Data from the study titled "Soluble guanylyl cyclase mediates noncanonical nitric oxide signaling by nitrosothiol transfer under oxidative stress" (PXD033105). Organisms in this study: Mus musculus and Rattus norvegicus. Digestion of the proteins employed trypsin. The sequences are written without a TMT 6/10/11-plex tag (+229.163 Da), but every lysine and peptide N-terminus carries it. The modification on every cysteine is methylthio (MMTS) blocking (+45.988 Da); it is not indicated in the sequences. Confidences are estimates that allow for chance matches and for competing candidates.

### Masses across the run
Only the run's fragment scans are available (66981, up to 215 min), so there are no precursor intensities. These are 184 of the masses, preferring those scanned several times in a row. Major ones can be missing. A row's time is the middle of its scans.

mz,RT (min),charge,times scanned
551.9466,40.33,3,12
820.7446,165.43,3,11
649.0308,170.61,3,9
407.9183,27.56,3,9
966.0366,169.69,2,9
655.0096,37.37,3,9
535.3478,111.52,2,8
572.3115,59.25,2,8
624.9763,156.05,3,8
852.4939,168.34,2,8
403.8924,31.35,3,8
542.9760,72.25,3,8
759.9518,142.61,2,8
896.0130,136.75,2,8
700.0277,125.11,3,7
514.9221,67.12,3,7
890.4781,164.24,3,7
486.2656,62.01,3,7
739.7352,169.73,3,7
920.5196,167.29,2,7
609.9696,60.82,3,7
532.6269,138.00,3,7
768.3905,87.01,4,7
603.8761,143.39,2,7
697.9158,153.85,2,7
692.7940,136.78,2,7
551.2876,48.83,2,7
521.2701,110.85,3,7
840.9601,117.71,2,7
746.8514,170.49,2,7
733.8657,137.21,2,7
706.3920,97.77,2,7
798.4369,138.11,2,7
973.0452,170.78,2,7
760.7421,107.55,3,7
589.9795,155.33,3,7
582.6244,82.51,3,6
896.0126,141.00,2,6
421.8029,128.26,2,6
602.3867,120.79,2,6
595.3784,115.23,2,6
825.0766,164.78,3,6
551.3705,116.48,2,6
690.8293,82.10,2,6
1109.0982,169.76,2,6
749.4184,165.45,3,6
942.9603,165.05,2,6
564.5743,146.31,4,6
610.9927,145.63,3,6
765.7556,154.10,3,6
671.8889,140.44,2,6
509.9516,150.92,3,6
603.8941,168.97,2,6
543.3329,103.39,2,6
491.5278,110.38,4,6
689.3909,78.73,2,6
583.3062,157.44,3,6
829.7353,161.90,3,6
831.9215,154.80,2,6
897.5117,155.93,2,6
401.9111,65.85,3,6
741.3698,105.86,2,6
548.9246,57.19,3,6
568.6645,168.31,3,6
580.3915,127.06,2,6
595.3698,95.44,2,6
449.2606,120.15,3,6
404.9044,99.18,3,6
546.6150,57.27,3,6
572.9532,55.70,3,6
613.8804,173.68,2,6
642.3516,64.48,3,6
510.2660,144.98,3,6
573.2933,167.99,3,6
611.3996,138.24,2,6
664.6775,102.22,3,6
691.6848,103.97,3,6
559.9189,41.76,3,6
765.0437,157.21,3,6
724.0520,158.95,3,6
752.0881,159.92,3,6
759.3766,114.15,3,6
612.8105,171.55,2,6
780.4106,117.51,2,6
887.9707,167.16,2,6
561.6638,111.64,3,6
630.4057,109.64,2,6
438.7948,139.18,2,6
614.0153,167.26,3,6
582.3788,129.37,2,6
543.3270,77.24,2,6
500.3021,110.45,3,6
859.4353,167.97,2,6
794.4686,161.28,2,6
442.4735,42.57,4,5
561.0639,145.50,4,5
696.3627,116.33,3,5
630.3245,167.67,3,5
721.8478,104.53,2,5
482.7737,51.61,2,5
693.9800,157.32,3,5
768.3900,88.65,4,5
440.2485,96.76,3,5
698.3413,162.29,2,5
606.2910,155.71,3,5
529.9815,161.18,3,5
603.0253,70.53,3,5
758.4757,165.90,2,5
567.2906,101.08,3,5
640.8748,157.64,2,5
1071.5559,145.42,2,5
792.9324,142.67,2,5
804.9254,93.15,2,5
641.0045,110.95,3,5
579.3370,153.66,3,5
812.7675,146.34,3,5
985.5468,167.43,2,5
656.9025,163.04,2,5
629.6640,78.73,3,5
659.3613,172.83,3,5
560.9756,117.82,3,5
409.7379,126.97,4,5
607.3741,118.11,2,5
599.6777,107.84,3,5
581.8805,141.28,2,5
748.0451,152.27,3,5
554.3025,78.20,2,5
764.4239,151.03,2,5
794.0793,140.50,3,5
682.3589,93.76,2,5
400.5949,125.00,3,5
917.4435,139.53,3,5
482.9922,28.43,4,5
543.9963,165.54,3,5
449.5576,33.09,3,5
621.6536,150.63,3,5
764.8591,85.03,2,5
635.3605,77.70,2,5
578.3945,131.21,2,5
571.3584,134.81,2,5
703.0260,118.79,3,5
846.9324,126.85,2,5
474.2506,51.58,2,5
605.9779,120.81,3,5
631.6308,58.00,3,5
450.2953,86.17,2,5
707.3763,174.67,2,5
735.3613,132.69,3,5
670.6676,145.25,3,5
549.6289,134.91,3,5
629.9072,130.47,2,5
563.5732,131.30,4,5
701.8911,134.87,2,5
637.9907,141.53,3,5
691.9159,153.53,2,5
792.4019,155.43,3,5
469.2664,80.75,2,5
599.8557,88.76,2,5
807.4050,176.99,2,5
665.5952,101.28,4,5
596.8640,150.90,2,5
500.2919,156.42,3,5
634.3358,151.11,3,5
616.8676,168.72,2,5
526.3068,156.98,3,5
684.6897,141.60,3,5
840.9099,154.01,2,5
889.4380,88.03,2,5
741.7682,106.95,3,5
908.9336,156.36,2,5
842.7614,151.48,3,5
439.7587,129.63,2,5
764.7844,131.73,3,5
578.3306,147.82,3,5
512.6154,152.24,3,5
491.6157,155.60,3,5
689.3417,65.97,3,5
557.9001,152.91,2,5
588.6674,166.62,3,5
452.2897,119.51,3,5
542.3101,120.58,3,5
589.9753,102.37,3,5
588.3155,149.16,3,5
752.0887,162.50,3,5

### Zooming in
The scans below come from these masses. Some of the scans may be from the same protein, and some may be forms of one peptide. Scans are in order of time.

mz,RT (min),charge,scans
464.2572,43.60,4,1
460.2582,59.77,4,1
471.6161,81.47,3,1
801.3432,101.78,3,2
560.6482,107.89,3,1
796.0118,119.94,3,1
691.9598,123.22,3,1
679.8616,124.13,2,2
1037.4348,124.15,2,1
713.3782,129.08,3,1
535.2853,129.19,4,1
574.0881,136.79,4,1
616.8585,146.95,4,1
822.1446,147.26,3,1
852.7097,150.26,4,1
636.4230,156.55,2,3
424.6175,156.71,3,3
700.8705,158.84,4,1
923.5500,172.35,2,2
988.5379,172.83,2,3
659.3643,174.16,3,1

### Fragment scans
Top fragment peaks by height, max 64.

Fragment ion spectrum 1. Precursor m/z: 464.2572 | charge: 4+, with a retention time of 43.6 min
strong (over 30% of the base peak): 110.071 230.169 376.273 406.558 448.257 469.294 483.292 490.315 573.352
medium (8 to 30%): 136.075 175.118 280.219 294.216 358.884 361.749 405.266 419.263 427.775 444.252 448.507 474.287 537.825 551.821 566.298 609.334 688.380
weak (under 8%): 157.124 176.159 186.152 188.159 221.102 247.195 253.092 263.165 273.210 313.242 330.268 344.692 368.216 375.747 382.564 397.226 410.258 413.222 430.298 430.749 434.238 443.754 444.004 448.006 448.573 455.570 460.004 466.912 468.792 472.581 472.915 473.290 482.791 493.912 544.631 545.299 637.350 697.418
Putative IDs:
1) KYSQHDM(ox)NK | 99%
Source protein: Annexin A1 (Anxa1, P07150, Rattus norvegicus)
Peak assignments:
mz,ion
110.071,imm. H
230.169,tag ion
483.292,b4²⁺
406.558,b6³⁺
448.257,parent-CH4SO⁴⁺
490.315,y2
573.352,y3-CH4SO
376.273,y1
448.507,parent-CH4SO⁴⁺+i
419.263,b3²⁺
551.821,b5²⁺
609.334,b6²⁺
688.380,y4-CH4SO
136.075,imm. Y
294.216,b1²⁺
474.287,b4-H2O²⁺
253.092,int HD
368.216,b5³⁺
375.747,b2²⁺
637.350,y3
460.004,parent-NH3⁴⁺
410.258,b3-H2O²⁺
473.290,y2-NH3
455.570,b7³⁺

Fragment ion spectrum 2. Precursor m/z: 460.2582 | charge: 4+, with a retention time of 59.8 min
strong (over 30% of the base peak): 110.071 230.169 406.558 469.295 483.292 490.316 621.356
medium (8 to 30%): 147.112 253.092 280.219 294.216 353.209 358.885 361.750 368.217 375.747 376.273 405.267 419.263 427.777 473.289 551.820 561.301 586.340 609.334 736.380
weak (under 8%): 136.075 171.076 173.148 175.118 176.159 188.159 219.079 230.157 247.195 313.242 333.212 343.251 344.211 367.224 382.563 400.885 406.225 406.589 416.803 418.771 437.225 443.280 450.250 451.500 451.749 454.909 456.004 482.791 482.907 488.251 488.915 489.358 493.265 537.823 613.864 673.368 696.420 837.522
Relative to scan 1, this peptide measures about 16.00 Da lighter. Recurring here: scan 1's b3²⁺, b4²⁺, b5²⁺, b5³⁺, b6²⁺, b6³⁺, y1 and y2. Shifted by that mass: that scan's y3 to 621.356.
Putative IDs:
1) KYSQHDMNK | 99%
Source protein: Annexin A1 (Anxa1, P07150, Rattus norvegicus)
Peak assignments:
mz,ion
110.071,imm. H
230.169,tag ion
483.292,b4²⁺
406.558,b6³⁺
490.316,y2
621.356,y3
376.273,y1
419.263,b3²⁺
736.380,y4
609.334,b6²⁺
551.820,b5²⁺
253.092,int HD
473.289,y2-NH3
368.217,b5³⁺
375.747,b2²⁺
294.216,b1²⁺
136.075,imm. Y
456.004,parent-NH3⁴⁺
488.251,b8³⁺
437.225,y5²⁺
837.522,b3

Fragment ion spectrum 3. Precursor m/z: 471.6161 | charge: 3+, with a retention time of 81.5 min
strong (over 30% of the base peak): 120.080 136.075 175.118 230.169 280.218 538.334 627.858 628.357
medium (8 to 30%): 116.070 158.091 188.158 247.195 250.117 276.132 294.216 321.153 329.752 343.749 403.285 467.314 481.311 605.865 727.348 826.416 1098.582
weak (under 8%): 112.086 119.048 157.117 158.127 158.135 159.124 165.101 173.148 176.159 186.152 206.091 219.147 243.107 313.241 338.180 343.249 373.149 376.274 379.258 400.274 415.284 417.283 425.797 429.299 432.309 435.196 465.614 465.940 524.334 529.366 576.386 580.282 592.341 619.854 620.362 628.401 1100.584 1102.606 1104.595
Putative IDs:
1) KVFQNYR | 99%
Source protein: Annexin A1 (Anxa1, P07150, Rattus norvegicus)
Peak assignments:
mz,ion
230.169,tag ion
136.075,imm. Y
538.334,b5²⁺
175.118,y1
120.080,imm. F
481.311,b4²⁺
727.348,y5
294.216,b1²⁺
826.416,y6
158.091,y1-NH3
343.749,b2²⁺
321.153,y2-NH3
435.196,y3-NH3
112.086,imm. R-NH3
417.283,b3²⁺
580.282,y4
338.180,y2
465.940,parent-NH3³⁺
465.614,parent-H2O³⁺

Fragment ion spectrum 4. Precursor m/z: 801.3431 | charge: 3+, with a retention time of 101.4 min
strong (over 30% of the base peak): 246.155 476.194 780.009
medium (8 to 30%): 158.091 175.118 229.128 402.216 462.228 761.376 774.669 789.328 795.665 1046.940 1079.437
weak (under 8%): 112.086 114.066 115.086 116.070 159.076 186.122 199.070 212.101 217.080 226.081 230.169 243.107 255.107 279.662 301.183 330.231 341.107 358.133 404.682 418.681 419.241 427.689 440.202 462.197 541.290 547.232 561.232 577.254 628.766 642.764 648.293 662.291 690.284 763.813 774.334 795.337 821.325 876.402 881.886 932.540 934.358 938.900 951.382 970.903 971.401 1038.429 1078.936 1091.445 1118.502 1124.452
Putative IDs:
1) GDRCEDM(ox)SVNQDLADTDAR | 99%
Source protein: Annexin A1 (Anxa1, P07150, Rattus norvegicus)
Peak assignments:
mz,ion
246.155,y2
780.009,parent-CH4SO³⁺
476.194,b6²⁺
175.118,y1
158.091,y1-NH3
462.228,y4
761.376,y7
402.216,b2
795.665,parent-NH3³⁺
229.128,y2-NH3
230.169,tag ion
934.358,b6-NH3
279.662,b3²⁺
112.086,imm. R-NH3
541.290,b3-NH3
876.402,y8
951.382,b6
821.325,b12²⁺
648.293,y6
1118.502,y10
217.080,int DT
199.070,int DT-H2O
642.764,b9²⁺
358.133,int NQD
763.813,b11²⁺
690.284,b4-NH3
243.107,int NQ
418.681,b5²⁺
795.337,parent-H2O³⁺
970.903,b15²⁺
1078.936,b17²⁺
577.254,y5

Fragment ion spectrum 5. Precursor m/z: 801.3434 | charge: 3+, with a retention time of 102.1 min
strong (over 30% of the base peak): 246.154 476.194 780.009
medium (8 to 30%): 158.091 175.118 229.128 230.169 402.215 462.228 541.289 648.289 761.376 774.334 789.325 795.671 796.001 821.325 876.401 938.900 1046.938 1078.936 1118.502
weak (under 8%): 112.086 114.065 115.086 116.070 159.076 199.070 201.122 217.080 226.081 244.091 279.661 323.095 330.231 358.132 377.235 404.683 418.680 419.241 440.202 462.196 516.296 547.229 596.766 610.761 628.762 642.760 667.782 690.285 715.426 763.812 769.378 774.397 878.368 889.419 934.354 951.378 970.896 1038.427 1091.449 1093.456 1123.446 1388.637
Same precursor as scan 4. Recurring here: that scan's b17²⁺, y1, y2, y4, y6, y7, y8 and y10.
Putative IDs:
1) GDRCEDM(ox)SVNQDLADTDAR | 99%
Source protein: Annexin A1 (Anxa1, P07150, Rattus norvegicus)
Peak assignments:
mz,ion
246.154,y2
780.009,parent-CH4SO³⁺
476.194,b6²⁺
175.118,y1
462.228,y4
230.169,tag ion
402.215,b2
796.001,parent-NH3³⁺+i
761.376,y7
158.091,y1-NH3
821.325,b12²⁺
1078.936,b17²⁺
229.128,y2-NH3
876.401,y8
648.289,y6
1118.502,y10
541.289,b3-NH3
795.671,parent-NH3³⁺
418.680,b5²⁺
970.896,b15²⁺
934.354,b6-NH3
951.378,b6
112.086,imm. R-NH3
244.091,int QD
279.661,b3²⁺
642.760,b9²⁺
358.132,int NQD
199.070,int DT-H2O
690.285,b4-NH3
763.812,b11²⁺
217.080,int DT

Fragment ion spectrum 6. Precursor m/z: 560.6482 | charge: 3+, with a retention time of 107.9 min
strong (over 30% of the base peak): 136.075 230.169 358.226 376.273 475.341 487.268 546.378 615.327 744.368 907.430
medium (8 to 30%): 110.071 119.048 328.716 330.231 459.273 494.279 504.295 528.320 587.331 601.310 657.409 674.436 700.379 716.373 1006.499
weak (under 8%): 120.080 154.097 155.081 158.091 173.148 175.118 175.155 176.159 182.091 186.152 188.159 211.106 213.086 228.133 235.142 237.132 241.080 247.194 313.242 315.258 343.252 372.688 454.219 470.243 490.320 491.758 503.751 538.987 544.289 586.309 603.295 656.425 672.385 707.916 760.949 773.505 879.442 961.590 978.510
Putative IDs:
1) QEQEYVQAVK | 99%
Source protein: Annexin A1 (Anxa1, P07150, Rattus norvegicus)
Peak assignments:
mz,ion
744.368,b4
136.075,imm. Y
230.169,tag ion
376.273,y1
475.341,y2
907.430,b5
546.378,y3
615.327,b3
358.226,b1
487.268,b2
674.436,y4
716.373,a4
330.231,a1
587.331,a3
657.409,y4-NH3
1006.499,b6
459.273,a2
773.505,y5
228.133,int VQ
656.425,y4-H2O
978.510,a6
470.243,b2-NH3

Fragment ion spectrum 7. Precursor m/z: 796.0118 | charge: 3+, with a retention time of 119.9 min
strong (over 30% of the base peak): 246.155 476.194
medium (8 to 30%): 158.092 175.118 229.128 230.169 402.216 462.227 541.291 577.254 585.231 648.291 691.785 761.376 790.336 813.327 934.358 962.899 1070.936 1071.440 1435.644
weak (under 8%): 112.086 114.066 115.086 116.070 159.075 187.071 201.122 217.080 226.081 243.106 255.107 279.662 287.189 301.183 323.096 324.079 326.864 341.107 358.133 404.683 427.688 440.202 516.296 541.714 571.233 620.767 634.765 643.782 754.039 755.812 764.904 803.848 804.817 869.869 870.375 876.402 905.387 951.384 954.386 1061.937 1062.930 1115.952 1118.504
Against scan 4, the neutral mass is about 15.99 Da lighter. Shared peaks include scan 4's y1, y2, y4, y5, y6, y7, y8 and y10. Shifted by that mass, divided by the ion's charge: that scan's b9²⁺ to 634.765, b11²⁺ to 755.812, b12²⁺ to 813.327, b15²⁺ to 962.899, b17²⁺ to 1070.936.
Putative IDs:
1) GDRCEDMSVNQDLADTDAR | 99%
Source protein: Annexin A1 (Anxa1, P07150, Rattus norvegicus)
Peak assignments:
mz,ion
246.155,y2
476.194,b6²⁺
1071.440,b17²⁺+i
175.118,y1
813.327,b12²⁺
230.169,tag ion
158.092,y1-NH3
790.336,parent-NH3³⁺
462.227,y4
761.376,y7
1070.936,b17²⁺
402.216,b2
648.291,y6
962.899,b15²⁺
541.291,b3-NH3
934.358,b6-NH3
229.128,y2-NH3
691.785,b10²⁺
585.231,b8²⁺
577.254,y5
1435.644,y13
876.402,y8
951.384,b6
1118.504,y10
634.765,b9²⁺
804.817,b12-NH3²⁺
279.662,b3²⁺
870.375,b13²⁺+i
217.080,int DT
112.086,imm. R-NH3
905.387,b14²⁺
243.106,int NQ
541.714,b7²⁺
1061.937,b17-H2O²⁺
755.812,b11²⁺
954.386,b15-NH3²⁺
869.869,b13²⁺
159.075,int AD-CO
187.071,int AD
287.189,b1
358.133,int NQD

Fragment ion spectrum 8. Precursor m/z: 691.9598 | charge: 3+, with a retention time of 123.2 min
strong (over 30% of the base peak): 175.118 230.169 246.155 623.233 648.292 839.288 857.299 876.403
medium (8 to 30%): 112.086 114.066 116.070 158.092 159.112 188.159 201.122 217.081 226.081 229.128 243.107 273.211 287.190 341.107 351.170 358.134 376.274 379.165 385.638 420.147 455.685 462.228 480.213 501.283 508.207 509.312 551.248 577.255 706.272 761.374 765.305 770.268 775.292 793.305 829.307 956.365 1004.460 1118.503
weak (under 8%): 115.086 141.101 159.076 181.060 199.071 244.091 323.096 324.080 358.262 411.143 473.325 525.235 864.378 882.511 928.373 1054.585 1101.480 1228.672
Against scan 4, this peptide measures about 328.15 Da lighter. Shared peaks include that scan's y1, y2, y4, y5, y6, y7, y8 and y10. Moved by the same mass: scan 4's b6 to 623.233 (b3 here).
Putative IDs:
1) CEDM(ox)SVNQDLADTDAR | 99%
Source protein: Annexin A1 (Anxa1, P07150, Rattus norvegicus)
Peak assignments:
mz,ion
246.155,y2
623.233,b3
230.169,tag ion
648.292,y6
857.299,b5
876.403,y8
839.288,b5-H2O
175.118,y1
761.374,y7
770.268,b4
462.228,y4
1118.503,y10
577.255,y5
379.165,b1
508.207,b2
158.092,y1-NH3
956.365,b6
358.134,int NQD
793.305,b5-CH4SO
243.107,int NQ
229.128,y2-NH3
1004.460,y9
706.272,b4-CH4SO
351.170,a1
217.081,int DT
480.213,a2
829.307,a5
112.086,imm. R-NH3
1101.480,y10-NH3
244.091,int QD
199.071,int DT-H2O
928.373,a6

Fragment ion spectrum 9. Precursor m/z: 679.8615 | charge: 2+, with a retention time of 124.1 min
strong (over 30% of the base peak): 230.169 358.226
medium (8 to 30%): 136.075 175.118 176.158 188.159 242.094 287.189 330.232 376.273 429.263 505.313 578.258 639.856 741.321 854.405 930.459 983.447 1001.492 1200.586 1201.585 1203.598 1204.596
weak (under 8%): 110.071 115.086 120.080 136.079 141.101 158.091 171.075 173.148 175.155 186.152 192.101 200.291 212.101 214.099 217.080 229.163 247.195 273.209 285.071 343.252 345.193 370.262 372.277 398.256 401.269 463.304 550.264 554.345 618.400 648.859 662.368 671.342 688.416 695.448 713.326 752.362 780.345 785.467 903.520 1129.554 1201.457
Putative IDs:
1) QACYIEK | 99%
Source protein: Annexin A1 (Anxa1, P07150, Rattus norvegicus)
Peak assignments:
mz,ion
230.169,tag ion
358.226,b1
376.273,y1
330.232,a1
429.263,b2
136.075,imm. Y
1001.492,y6
505.313,y2
983.447,b6
578.258,b3
930.459,y5
741.321,b4
854.405,b5
713.326,a4
550.264,a3
671.342,parent-NH3²⁺
618.400,y3
401.269,a2

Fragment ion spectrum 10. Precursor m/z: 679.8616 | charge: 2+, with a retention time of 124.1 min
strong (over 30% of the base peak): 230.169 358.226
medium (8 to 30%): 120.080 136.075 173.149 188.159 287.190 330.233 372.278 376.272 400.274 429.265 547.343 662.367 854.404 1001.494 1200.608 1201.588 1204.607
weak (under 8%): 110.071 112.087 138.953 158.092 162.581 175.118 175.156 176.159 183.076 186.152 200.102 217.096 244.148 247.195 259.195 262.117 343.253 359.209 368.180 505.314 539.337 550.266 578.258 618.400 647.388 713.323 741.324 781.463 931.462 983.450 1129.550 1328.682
Same precursor as scan 9 and at about the same time. Recurring here: scan 9's b3, b4, b5, b6, y1, y2, y3 and y6.
Putative IDs:
1) QACYIEK | 99%
Source protein: Annexin A1 (Anxa1, P07150, Rattus norvegicus)
Peak assignments:
mz,ion
230.169,tag ion
358.226,b1
376.272,y1
1001.494,y6
429.265,b2
136.075,imm. Y
330.233,a1
854.404,b5
505.314,y2
578.258,b3
983.450,b6
781.463,y4
741.324,b4
618.400,y3
550.266,a3
713.323,a4

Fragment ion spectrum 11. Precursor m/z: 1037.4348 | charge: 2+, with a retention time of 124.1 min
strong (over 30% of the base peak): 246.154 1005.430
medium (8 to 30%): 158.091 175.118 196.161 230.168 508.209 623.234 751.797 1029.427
The same neutral mass as scan 8, at another charge. The peaks in common include that scan's b2, b3, y1 and y2.
Putative IDs:
1) CEDM(ox)SVNQDLADTDAR | 90%
Source protein: Annexin A1 (Anxa1, P07150, Rattus norvegicus)
Peak assignments:
mz,ion
246.154,y2
175.118,y1
623.234,b3
230.168,tag ion
508.209,b2
158.091,y1-NH3

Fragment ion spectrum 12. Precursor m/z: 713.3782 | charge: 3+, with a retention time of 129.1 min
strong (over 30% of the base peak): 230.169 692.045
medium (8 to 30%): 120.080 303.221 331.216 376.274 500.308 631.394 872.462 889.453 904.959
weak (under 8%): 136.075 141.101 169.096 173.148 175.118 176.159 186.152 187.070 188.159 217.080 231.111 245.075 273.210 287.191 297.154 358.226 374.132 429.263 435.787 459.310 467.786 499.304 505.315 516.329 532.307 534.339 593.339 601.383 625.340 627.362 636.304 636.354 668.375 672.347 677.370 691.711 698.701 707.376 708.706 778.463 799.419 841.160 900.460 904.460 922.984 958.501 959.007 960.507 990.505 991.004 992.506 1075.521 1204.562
Putative IDs:
1) TPAQFDADELRAAM(ox)K | 99%
Source protein: Annexin A1 (Anxa1, P07150, Rattus norvegicus)
Peak assignments:
mz,ion
692.045,parent-CH4SO³⁺
230.169,tag ion
331.216,b1
872.462,y14-CH4SO²⁺
303.221,a1
376.274,y1
500.308,y7-CH4SO²⁺
120.080,imm. F
904.959,y14²⁺+i
889.453,b6
593.339,y9-CH4SO²⁺
1075.521,b8
625.340,y9²⁺
297.154,int PAQ
904.460,y14²⁺
435.787,y6-CH4SO²⁺
707.376,parent-H2O³⁺
627.362,b4
1204.562,b9
601.383,y4-CH4SO
532.307,y7²⁺
499.304,b3
459.310,y2-CH4SO
467.786,y6²⁺

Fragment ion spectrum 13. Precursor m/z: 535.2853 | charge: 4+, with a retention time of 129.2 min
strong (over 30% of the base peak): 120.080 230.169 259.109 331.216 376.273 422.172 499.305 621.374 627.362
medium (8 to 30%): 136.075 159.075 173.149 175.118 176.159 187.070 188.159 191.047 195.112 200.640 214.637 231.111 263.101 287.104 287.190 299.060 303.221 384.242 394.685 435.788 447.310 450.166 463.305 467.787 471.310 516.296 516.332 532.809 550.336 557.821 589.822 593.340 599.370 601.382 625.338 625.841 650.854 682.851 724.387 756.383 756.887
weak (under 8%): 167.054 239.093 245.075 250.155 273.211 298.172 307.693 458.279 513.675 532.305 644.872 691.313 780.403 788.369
Same neutral mass as scan 12, in a different charge state and at about the same time. The peaks in common include that scan's b1, b3, b4, y1, y6²⁺, y7²⁺ and y9²⁺.
Putative IDs:
1) TPAQFDADELRAAM(ox)K | 99%
Source protein: Annexin A1 (Anxa1, P07150, Rattus norvegicus)
Peak assignments:
mz,ion
120.080,imm. F
331.216,b1
230.169,tag ion
499.305,b3
627.362,b4
376.273,y1
650.854,y10-CH4SO²⁺
471.310,a3
625.841,y9²⁺+i
625.338,y9²⁺
303.221,a1
682.851,y10²⁺
724.387,y11-CH4SO²⁺
593.340,y9-CH4SO²⁺
557.821,y8-CH4SO²⁺
756.887,y11²⁺+i
589.822,y8²⁺
756.383,y11²⁺
435.788,y6-CH4SO²⁺
599.370,a4
532.809,y7²⁺+i
467.787,y6²⁺
601.382,y4-CH4SO
532.305,y7²⁺

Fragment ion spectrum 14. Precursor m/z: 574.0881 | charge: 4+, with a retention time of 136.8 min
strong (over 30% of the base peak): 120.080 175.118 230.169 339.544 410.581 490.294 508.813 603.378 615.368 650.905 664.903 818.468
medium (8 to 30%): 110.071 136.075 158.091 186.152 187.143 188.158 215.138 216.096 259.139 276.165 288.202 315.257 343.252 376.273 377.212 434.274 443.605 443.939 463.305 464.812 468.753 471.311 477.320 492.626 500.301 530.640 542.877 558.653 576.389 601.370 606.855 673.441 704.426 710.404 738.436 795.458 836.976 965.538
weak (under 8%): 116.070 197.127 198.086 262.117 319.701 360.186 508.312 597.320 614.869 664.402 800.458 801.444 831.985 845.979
Putative IDs:
1) RKGTDVNVFNTILTTR | 99%
Source protein: Annexin A1 (Anxa1, P07150, Rattus norvegicus)
Peak assignments:
mz,ion
230.169,tag ion
120.080,imm. F
615.368,b7²⁺
490.294,y4
664.903,b8²⁺
508.813,b5²⁺
818.468,y7
410.581,b7³⁺
175.118,y1
603.378,y5
339.544,b5³⁺
377.212,y3
530.640,b10³⁺
704.426,y6
795.458,b10²⁺
738.436,b9²⁺
500.301,b5-NH3²⁺
158.091,y1-NH3
443.939,b8³⁺+i
187.143,int TI-CO
259.139,y2-NH3
443.605,b8³⁺
836.976,b11-H2O²⁺
606.855,b7-NH3²⁺
216.096,int NT
215.138,int TI
965.538,y8
492.626,b9³⁺
276.165,y2
801.444,y7-NH3
198.086,int NT-H2O
845.979,b11²⁺
800.458,y7-H2O
262.117,int FN
197.127,int TI-H2O
360.186,y3-NH3

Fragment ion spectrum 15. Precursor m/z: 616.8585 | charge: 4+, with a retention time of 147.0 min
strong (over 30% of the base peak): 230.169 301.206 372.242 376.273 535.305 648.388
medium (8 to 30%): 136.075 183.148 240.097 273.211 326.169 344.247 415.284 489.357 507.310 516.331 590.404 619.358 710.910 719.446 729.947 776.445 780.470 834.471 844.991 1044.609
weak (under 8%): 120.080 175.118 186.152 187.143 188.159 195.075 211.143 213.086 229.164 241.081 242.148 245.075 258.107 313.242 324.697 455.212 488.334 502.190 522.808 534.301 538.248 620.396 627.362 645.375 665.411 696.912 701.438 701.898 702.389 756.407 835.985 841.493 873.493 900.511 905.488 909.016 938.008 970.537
Putative IDs:
1) AAYLQETGKPLDETLK | 99%
Source protein: Annexin A1 (Anxa1, P07150, Rattus norvegicus)
Peak assignments:
mz,ion
535.305,b3
230.169,tag ion
372.242,b2
376.273,y1
648.388,b4
301.206,b1
489.357,y2
729.947,y9²⁺
507.310,a3
780.470,y10²⁺
844.991,y11²⁺
344.247,a2
136.075,imm. Y
590.404,y3
710.910,b9²⁺
776.445,b5
273.211,a1
1044.609,y7
516.331,int TGK
326.169,int PLD
240.097,int QE-H2O
719.446,y4
183.148,int PL-CO
834.471,y5
415.284,int GK
835.985,y11-H2O²⁺
701.438,y8²⁺
645.375,int ETGK
620.396,a4
905.488,b6
258.107,int QE
701.898,b9-H2O²⁺
455.212,int PLDE
702.389,b9-NH3²⁺
211.143,int PL
522.808,y7²⁺
242.148,int LQ
900.511,y12-NH3²⁺
909.016,y12²⁺
245.075,int DE
938.008,b13²⁺
873.493,b12²⁺

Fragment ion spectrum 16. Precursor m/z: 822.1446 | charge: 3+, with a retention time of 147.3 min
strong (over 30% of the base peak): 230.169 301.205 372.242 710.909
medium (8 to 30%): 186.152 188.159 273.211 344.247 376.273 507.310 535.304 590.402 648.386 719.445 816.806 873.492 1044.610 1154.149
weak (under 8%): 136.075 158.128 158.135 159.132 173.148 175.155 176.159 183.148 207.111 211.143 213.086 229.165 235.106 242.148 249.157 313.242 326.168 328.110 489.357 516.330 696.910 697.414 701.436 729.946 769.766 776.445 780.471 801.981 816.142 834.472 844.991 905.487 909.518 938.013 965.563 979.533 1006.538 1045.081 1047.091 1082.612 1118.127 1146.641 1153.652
The same neutral mass as scan 15, in a different charge state and at about the same time. Recurring here: that scan's y3, y4, y5, y7, y8²⁺, y9²⁺, y10²⁺ and y11²⁺.
Putative IDs:
1) AAYLQETGKPLDETLK | 99%
Source protein: Annexin A1 (Anxa1, P07150, Rattus norvegicus)
Peak assignments:
mz,ion
230.169,tag ion
710.909,b9²⁺
301.205,b1
372.242,b2
535.304,b3
873.492,b12²⁺
719.445,y4
376.273,y1
1044.610,y7
344.247,a2
273.211,a1
648.386,b4
507.310,a3
590.402,y3
1047.091,y14²⁺
136.075,imm. Y
776.445,b5
183.148,int PL-CO
834.472,y5
965.563,y13²⁺
1082.612,y15²⁺
816.142,parent-H2O³⁺
780.471,y10²⁺
905.487,b6
729.946,y9²⁺
489.357,y2
326.168,int PLD
1045.081,b15²⁺
701.436,y8²⁺
938.013,b13²⁺
1006.538,b7
235.106,int AY
844.991,y11²⁺
979.533,b14-H2O²⁺
207.111,int AY-CO
242.148,int LQ
516.330,int TGK
211.143,int PL

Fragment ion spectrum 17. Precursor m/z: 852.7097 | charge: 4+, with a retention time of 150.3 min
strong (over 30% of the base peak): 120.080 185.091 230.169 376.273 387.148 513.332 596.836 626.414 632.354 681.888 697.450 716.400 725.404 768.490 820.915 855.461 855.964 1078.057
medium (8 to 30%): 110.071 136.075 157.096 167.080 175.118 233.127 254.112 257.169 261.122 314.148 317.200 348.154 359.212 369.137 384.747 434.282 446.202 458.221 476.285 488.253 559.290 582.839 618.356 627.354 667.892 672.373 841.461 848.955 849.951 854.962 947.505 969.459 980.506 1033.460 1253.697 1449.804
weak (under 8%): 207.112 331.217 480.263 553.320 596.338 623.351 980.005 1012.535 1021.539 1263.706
Putative IDs:
1) SYKGGPGSAVSPYPSFNPSSDVAALHK | 99%
Source protein: Annexin A1 (Anxa1, P07150, Rattus norvegicus)
Peak assignments:
mz,ion
513.332,y2
230.169,tag ion
725.404,b11²⁺
855.964,b13²⁺+i
596.836,b8²⁺
632.354,b9²⁺
376.273,y1
681.888,b10²⁺
855.461,b13²⁺
768.490,y5
1078.057,b17²⁺
387.148,int PSSD
716.400,b11-H2O²⁺
120.080,imm. F
185.091,int SP
626.414,y3
697.450,y4
157.096,int SP-CO
627.354,y10²⁺
1253.697,y10
110.071,imm. H
849.951,y14²⁺
476.285,b5²⁺
257.169,y2²⁺
446.202,int PSFN
233.127,int PY-CO
167.080,int SP-H2O
947.505,b15²⁺
136.075,imm. Y
980.506,y16²⁺+i
384.747,y5²⁺
261.122,int PY
1449.804,b11
434.282,y6²⁺
317.200,b1
348.154,int SPY
980.005,y16²⁺
553.320,b7²⁺
480.263,b2
1263.706,b9
623.351,b9-H2O²⁺

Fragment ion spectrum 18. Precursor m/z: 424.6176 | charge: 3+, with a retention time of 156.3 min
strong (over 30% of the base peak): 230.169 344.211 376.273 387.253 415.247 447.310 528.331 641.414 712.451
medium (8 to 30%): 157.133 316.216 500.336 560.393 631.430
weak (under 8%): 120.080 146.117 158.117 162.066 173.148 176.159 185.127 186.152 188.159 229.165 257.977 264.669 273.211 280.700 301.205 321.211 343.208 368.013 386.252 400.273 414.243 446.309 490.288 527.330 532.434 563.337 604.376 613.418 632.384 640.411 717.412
Putative IDs:
1) NALLALAK | 99%
Source protein: Annexin A1 (Anxa1, P07150, Rattus norvegicus)
Peak assignments:
mz,ion
447.310,y2
415.247,b2
528.331,b3
641.414,b4
344.211,b1
376.273,y1
387.253,a2
230.169,tag ion
712.451,b5
560.393,y3
631.430,y4
500.336,a3
157.133,int AL-CO
316.216,y4²⁺
185.127,int AL
613.418,y4-H2O
280.700,y3²⁺

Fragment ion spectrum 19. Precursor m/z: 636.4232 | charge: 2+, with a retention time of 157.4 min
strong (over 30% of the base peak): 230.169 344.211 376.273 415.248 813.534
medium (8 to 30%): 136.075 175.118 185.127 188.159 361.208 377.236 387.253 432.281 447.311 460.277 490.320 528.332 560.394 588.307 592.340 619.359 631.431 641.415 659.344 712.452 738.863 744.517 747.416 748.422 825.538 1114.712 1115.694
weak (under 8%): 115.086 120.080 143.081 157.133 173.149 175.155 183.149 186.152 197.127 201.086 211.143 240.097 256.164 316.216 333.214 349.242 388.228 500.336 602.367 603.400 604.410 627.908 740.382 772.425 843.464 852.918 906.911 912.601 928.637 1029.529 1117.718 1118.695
Same neutral mass as scan 18, in a different charge state. Recurring here: that scan's b3, b4, b5, y1, y2, y3, y4 and y4²⁺.
Putative IDs:
1) NALLALAK | 99%
Source protein: Annexin A1 (Anxa1, P07150, Rattus norvegicus)
Peak assignments:
mz,ion
230.169,tag ion
415.248,b2
344.211,b1
376.273,y1
528.332,b3
387.253,a2
631.431,y4
744.517,y5
560.394,y3
641.415,b4
447.311,y2
712.452,b5
825.538,b6
316.216,y4²⁺
627.908,parent-NH3²⁺
928.637,y7
256.164,int ALA
500.336,a3

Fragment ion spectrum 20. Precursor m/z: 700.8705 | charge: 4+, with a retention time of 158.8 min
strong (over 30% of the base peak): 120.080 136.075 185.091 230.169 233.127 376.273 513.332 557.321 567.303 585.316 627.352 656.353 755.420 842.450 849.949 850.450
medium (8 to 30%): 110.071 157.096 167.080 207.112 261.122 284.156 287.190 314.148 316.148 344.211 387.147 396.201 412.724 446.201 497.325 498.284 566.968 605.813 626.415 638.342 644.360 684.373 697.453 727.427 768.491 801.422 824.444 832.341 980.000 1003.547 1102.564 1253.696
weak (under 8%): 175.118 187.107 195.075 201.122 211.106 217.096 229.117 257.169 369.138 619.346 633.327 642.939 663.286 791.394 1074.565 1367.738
Against scan 17, this peptide measures about 607.36 Da lighter. The peaks in common include that scan's y2²⁺, y3, y4, y5, y10, y10²⁺, y14²⁺ and y16²⁺. Moved by the same mass: scan 17's b9 to 656.353 (b6 here), b11 to 842.450 (b8 here).
Putative IDs:
1) GGPGSAVSPYPSFNPSSDVAALHK | 99%
Source protein: Annexin A1 (Anxa1, P07150, Rattus norvegicus)
Peak assignments:
mz,ion
656.353,b6
230.169,tag ion
585.316,b5
376.273,y1
513.332,y2
850.450,y14²⁺+i
842.450,b8
627.352,y10²⁺
755.420,b7
567.303,b5-H2O
849.949,y14²⁺
233.127,int PY-CO
185.091,int SP
557.321,a5
136.075,imm. Y
120.080,imm. F
1253.696,y10
566.968,y14³⁺
167.080,int SP-H2O
157.096,int SP-CO
824.444,b8-H2O
344.211,b2
110.071,imm. H
768.491,y5
498.284,b4
387.147,int PSSD
626.415,y3
697.453,y4
446.201,int PSFN
287.190,b1
684.373,y11²⁺
638.342,b6-H2O
261.122,int PY
727.427,a7
801.422,y13²⁺
1102.564,b10
284.156,int VSP
980.000,y16²⁺
257.169,y2²⁺
187.107,int VS
1367.738,y11
1074.565,a10

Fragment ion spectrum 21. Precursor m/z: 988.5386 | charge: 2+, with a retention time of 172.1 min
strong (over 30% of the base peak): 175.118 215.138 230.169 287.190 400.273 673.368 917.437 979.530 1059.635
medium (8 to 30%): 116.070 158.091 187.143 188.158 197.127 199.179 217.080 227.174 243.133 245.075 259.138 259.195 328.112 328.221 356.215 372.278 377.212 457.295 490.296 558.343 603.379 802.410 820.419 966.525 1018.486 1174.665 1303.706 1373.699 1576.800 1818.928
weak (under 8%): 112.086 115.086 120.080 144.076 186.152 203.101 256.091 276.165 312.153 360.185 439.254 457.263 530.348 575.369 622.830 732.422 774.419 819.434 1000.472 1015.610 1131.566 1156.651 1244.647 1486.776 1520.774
Putative IDs:
1) GLGTDEDTLIEILTTR | 99%
Source protein: Annexin A1 (Anxa1, P07150, Rattus norvegicus)
Peak assignments:
mz,ion
917.437,b7
1059.635,y9
673.368,b5
230.169,tag ion
287.190,b1
215.138,int TL
175.118,y1
979.530,parent-H2O²⁺
400.273,b2
802.410,b6
372.278,a2
1303.706,y11
603.379,y5
259.195,a1
243.133,int IE
187.143,int TL-CO
1373.699,b11
457.295,b3
158.091,y1-NH3
199.179,int LI-CO
558.343,b4
227.174,int LI
259.138,y2-NH3
245.075,int DE
1018.486,b8
377.212,y3
1576.800,y14
197.127,int TL-H2O
1174.665,y10
356.215,int LIE
328.221,int TLI
490.296,y4
217.080,int TD
360.185,y3-NH3
1244.647,b10
276.165,y2
530.348,a4
203.101,int TT
732.422,y6
1131.566,b9
112.086,imm. R-NH3
1000.472,b8-H2O
1486.776,b12
457.263,int TLIE
774.419,a6
1156.651,y10-H2O

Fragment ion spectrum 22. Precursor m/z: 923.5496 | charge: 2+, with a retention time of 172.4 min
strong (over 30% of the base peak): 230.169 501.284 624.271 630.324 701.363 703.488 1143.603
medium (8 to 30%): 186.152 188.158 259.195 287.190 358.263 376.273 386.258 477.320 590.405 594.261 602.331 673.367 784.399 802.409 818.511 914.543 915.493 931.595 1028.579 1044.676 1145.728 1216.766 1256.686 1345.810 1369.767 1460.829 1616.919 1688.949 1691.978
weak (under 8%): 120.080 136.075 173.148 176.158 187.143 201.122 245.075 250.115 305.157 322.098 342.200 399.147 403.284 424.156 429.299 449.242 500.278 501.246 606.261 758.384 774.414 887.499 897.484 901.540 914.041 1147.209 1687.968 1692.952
Putative IDs:
1) GVDEATIIDILTK | 99%
Source protein: Annexin A1 (Anxa1, P07150, Rattus norvegicus)
Peak assignments:
mz,ion
501.284,b3
230.169,tag ion
701.363,b5
703.488,y4
1143.603,b9
630.324,b4
287.190,b1
477.320,y2
802.409,b6
376.273,y1
1345.810,y10
590.405,y3
386.258,b2
358.263,a2
914.543,parent-H2O²⁺
931.595,y6
915.493,b7
818.511,y5
784.399,b6-H2O
673.367,a5
259.195,a1
1028.579,b8
1460.829,y11
1256.686,b10
602.331,a4
1369.767,b11
1216.766,y9
1044.676,y7
1145.728,y8
245.075,int DE
342.200,int IID
897.484,b7-H2O
774.414,a6
887.499,a7

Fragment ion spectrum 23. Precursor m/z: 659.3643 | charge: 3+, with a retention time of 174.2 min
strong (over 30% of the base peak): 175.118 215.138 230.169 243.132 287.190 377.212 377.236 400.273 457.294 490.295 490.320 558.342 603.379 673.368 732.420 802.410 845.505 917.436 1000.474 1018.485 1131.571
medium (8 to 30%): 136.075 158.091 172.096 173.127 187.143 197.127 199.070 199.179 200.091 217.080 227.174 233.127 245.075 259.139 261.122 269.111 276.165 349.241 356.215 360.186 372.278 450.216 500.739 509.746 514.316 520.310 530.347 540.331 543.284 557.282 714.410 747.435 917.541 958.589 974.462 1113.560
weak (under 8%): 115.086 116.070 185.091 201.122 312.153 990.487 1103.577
The same neutral mass as scan 21, at another charge, but 2 min later. The peaks in common include scan 21's b8, b9, y1, y2, y3, y4, y5 and y6.
Putative IDs:
1) GLGTDEDTLIEILTTR | 90%
Source protein: Annexin A1 (Anxa1, P07150, Rattus norvegicus)
Peak assignments:
mz,ion
732.420,y6
845.505,y7
230.169,tag ion
673.368,b5
603.379,y5
215.138,int TL
1000.474,b8-H2O
377.212,y3
243.132,int IE
917.436,b7
558.342,b4
457.294,b3
1018.485,b8
400.273,b2
175.118,y1
287.190,b1
802.410,b6
490.295,y4
1131.571,b9
372.278,a2
199.070,int TD-H2O
217.080,int TD
158.091,y1-NH3
199.179,int LI-CO
259.139,y2-NH3
530.347,a4
958.589,y8
276.165,y2
227.174,int LI
197.127,int TL-H2O
245.075,int DE
714.410,y6-H2O
360.186,y3-NH3
1113.560,b9-H2O
540.331,b4-H2O
356.215,int LIE
187.143,int TL-CO
1103.577,a9
990.487,a8

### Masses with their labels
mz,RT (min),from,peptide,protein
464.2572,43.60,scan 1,KYSQHDM(ox)NK,Anxa1
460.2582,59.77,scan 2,KYSQHDMNK,Anxa1
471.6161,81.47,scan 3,KVFQNYR,Anxa1
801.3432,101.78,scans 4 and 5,GDRCEDM(ox)SVNQDLADTDAR,Anxa1
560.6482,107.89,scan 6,QEQEYVQAVK,Anxa1
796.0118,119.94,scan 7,GDRCEDMSVNQDLADTDAR,Anxa1
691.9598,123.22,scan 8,CEDM(ox)SVNQDLADTDAR,Anxa1
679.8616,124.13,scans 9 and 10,QACYIEK,Anxa1
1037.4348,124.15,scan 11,CEDM(ox)SVNQDLADTDAR,Anxa1
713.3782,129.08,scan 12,TPAQFDADELRAAM(ox)K,Anxa1
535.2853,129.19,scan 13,TPAQFDADELRAAM(ox)K,Anxa1
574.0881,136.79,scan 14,RKGTDVNVFNTILTTR,Anxa1
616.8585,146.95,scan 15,AAYLQETGKPLDETLK,Anxa1
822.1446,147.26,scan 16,AAYLQETGKPLDETLK,Anxa1
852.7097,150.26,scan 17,SYKGGPGSAVSPYPSFNPSSDVAALHK,Anxa1
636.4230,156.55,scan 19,NALLALAK,Anxa1
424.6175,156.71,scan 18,NALLALAK,Anxa1
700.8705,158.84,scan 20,GGPGSAVSPYPSFNPSSDVAALHK,Anxa1
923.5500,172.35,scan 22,GVDEATIIDILTK,Anxa1
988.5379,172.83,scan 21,GLGTDEDTLIEILTTR,Anxa1
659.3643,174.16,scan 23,GLGTDEDTLIEILTTR,Anxa1

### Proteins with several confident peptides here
- Scans 1, 2, 3, 4, 5, 6, 7, 8, 9, 10, 11, 12, 13, 14, 15, 16, 17, 18, 19, 20, 21, 22 and 23: 14 peptides of Annexin A1 (Anxa1, P07150, Rattus norvegicus). These scans cover residues 10-53, 59-71, 82-97, 114-144, 178-204, 213-228 and 235-250 of its 346 residues.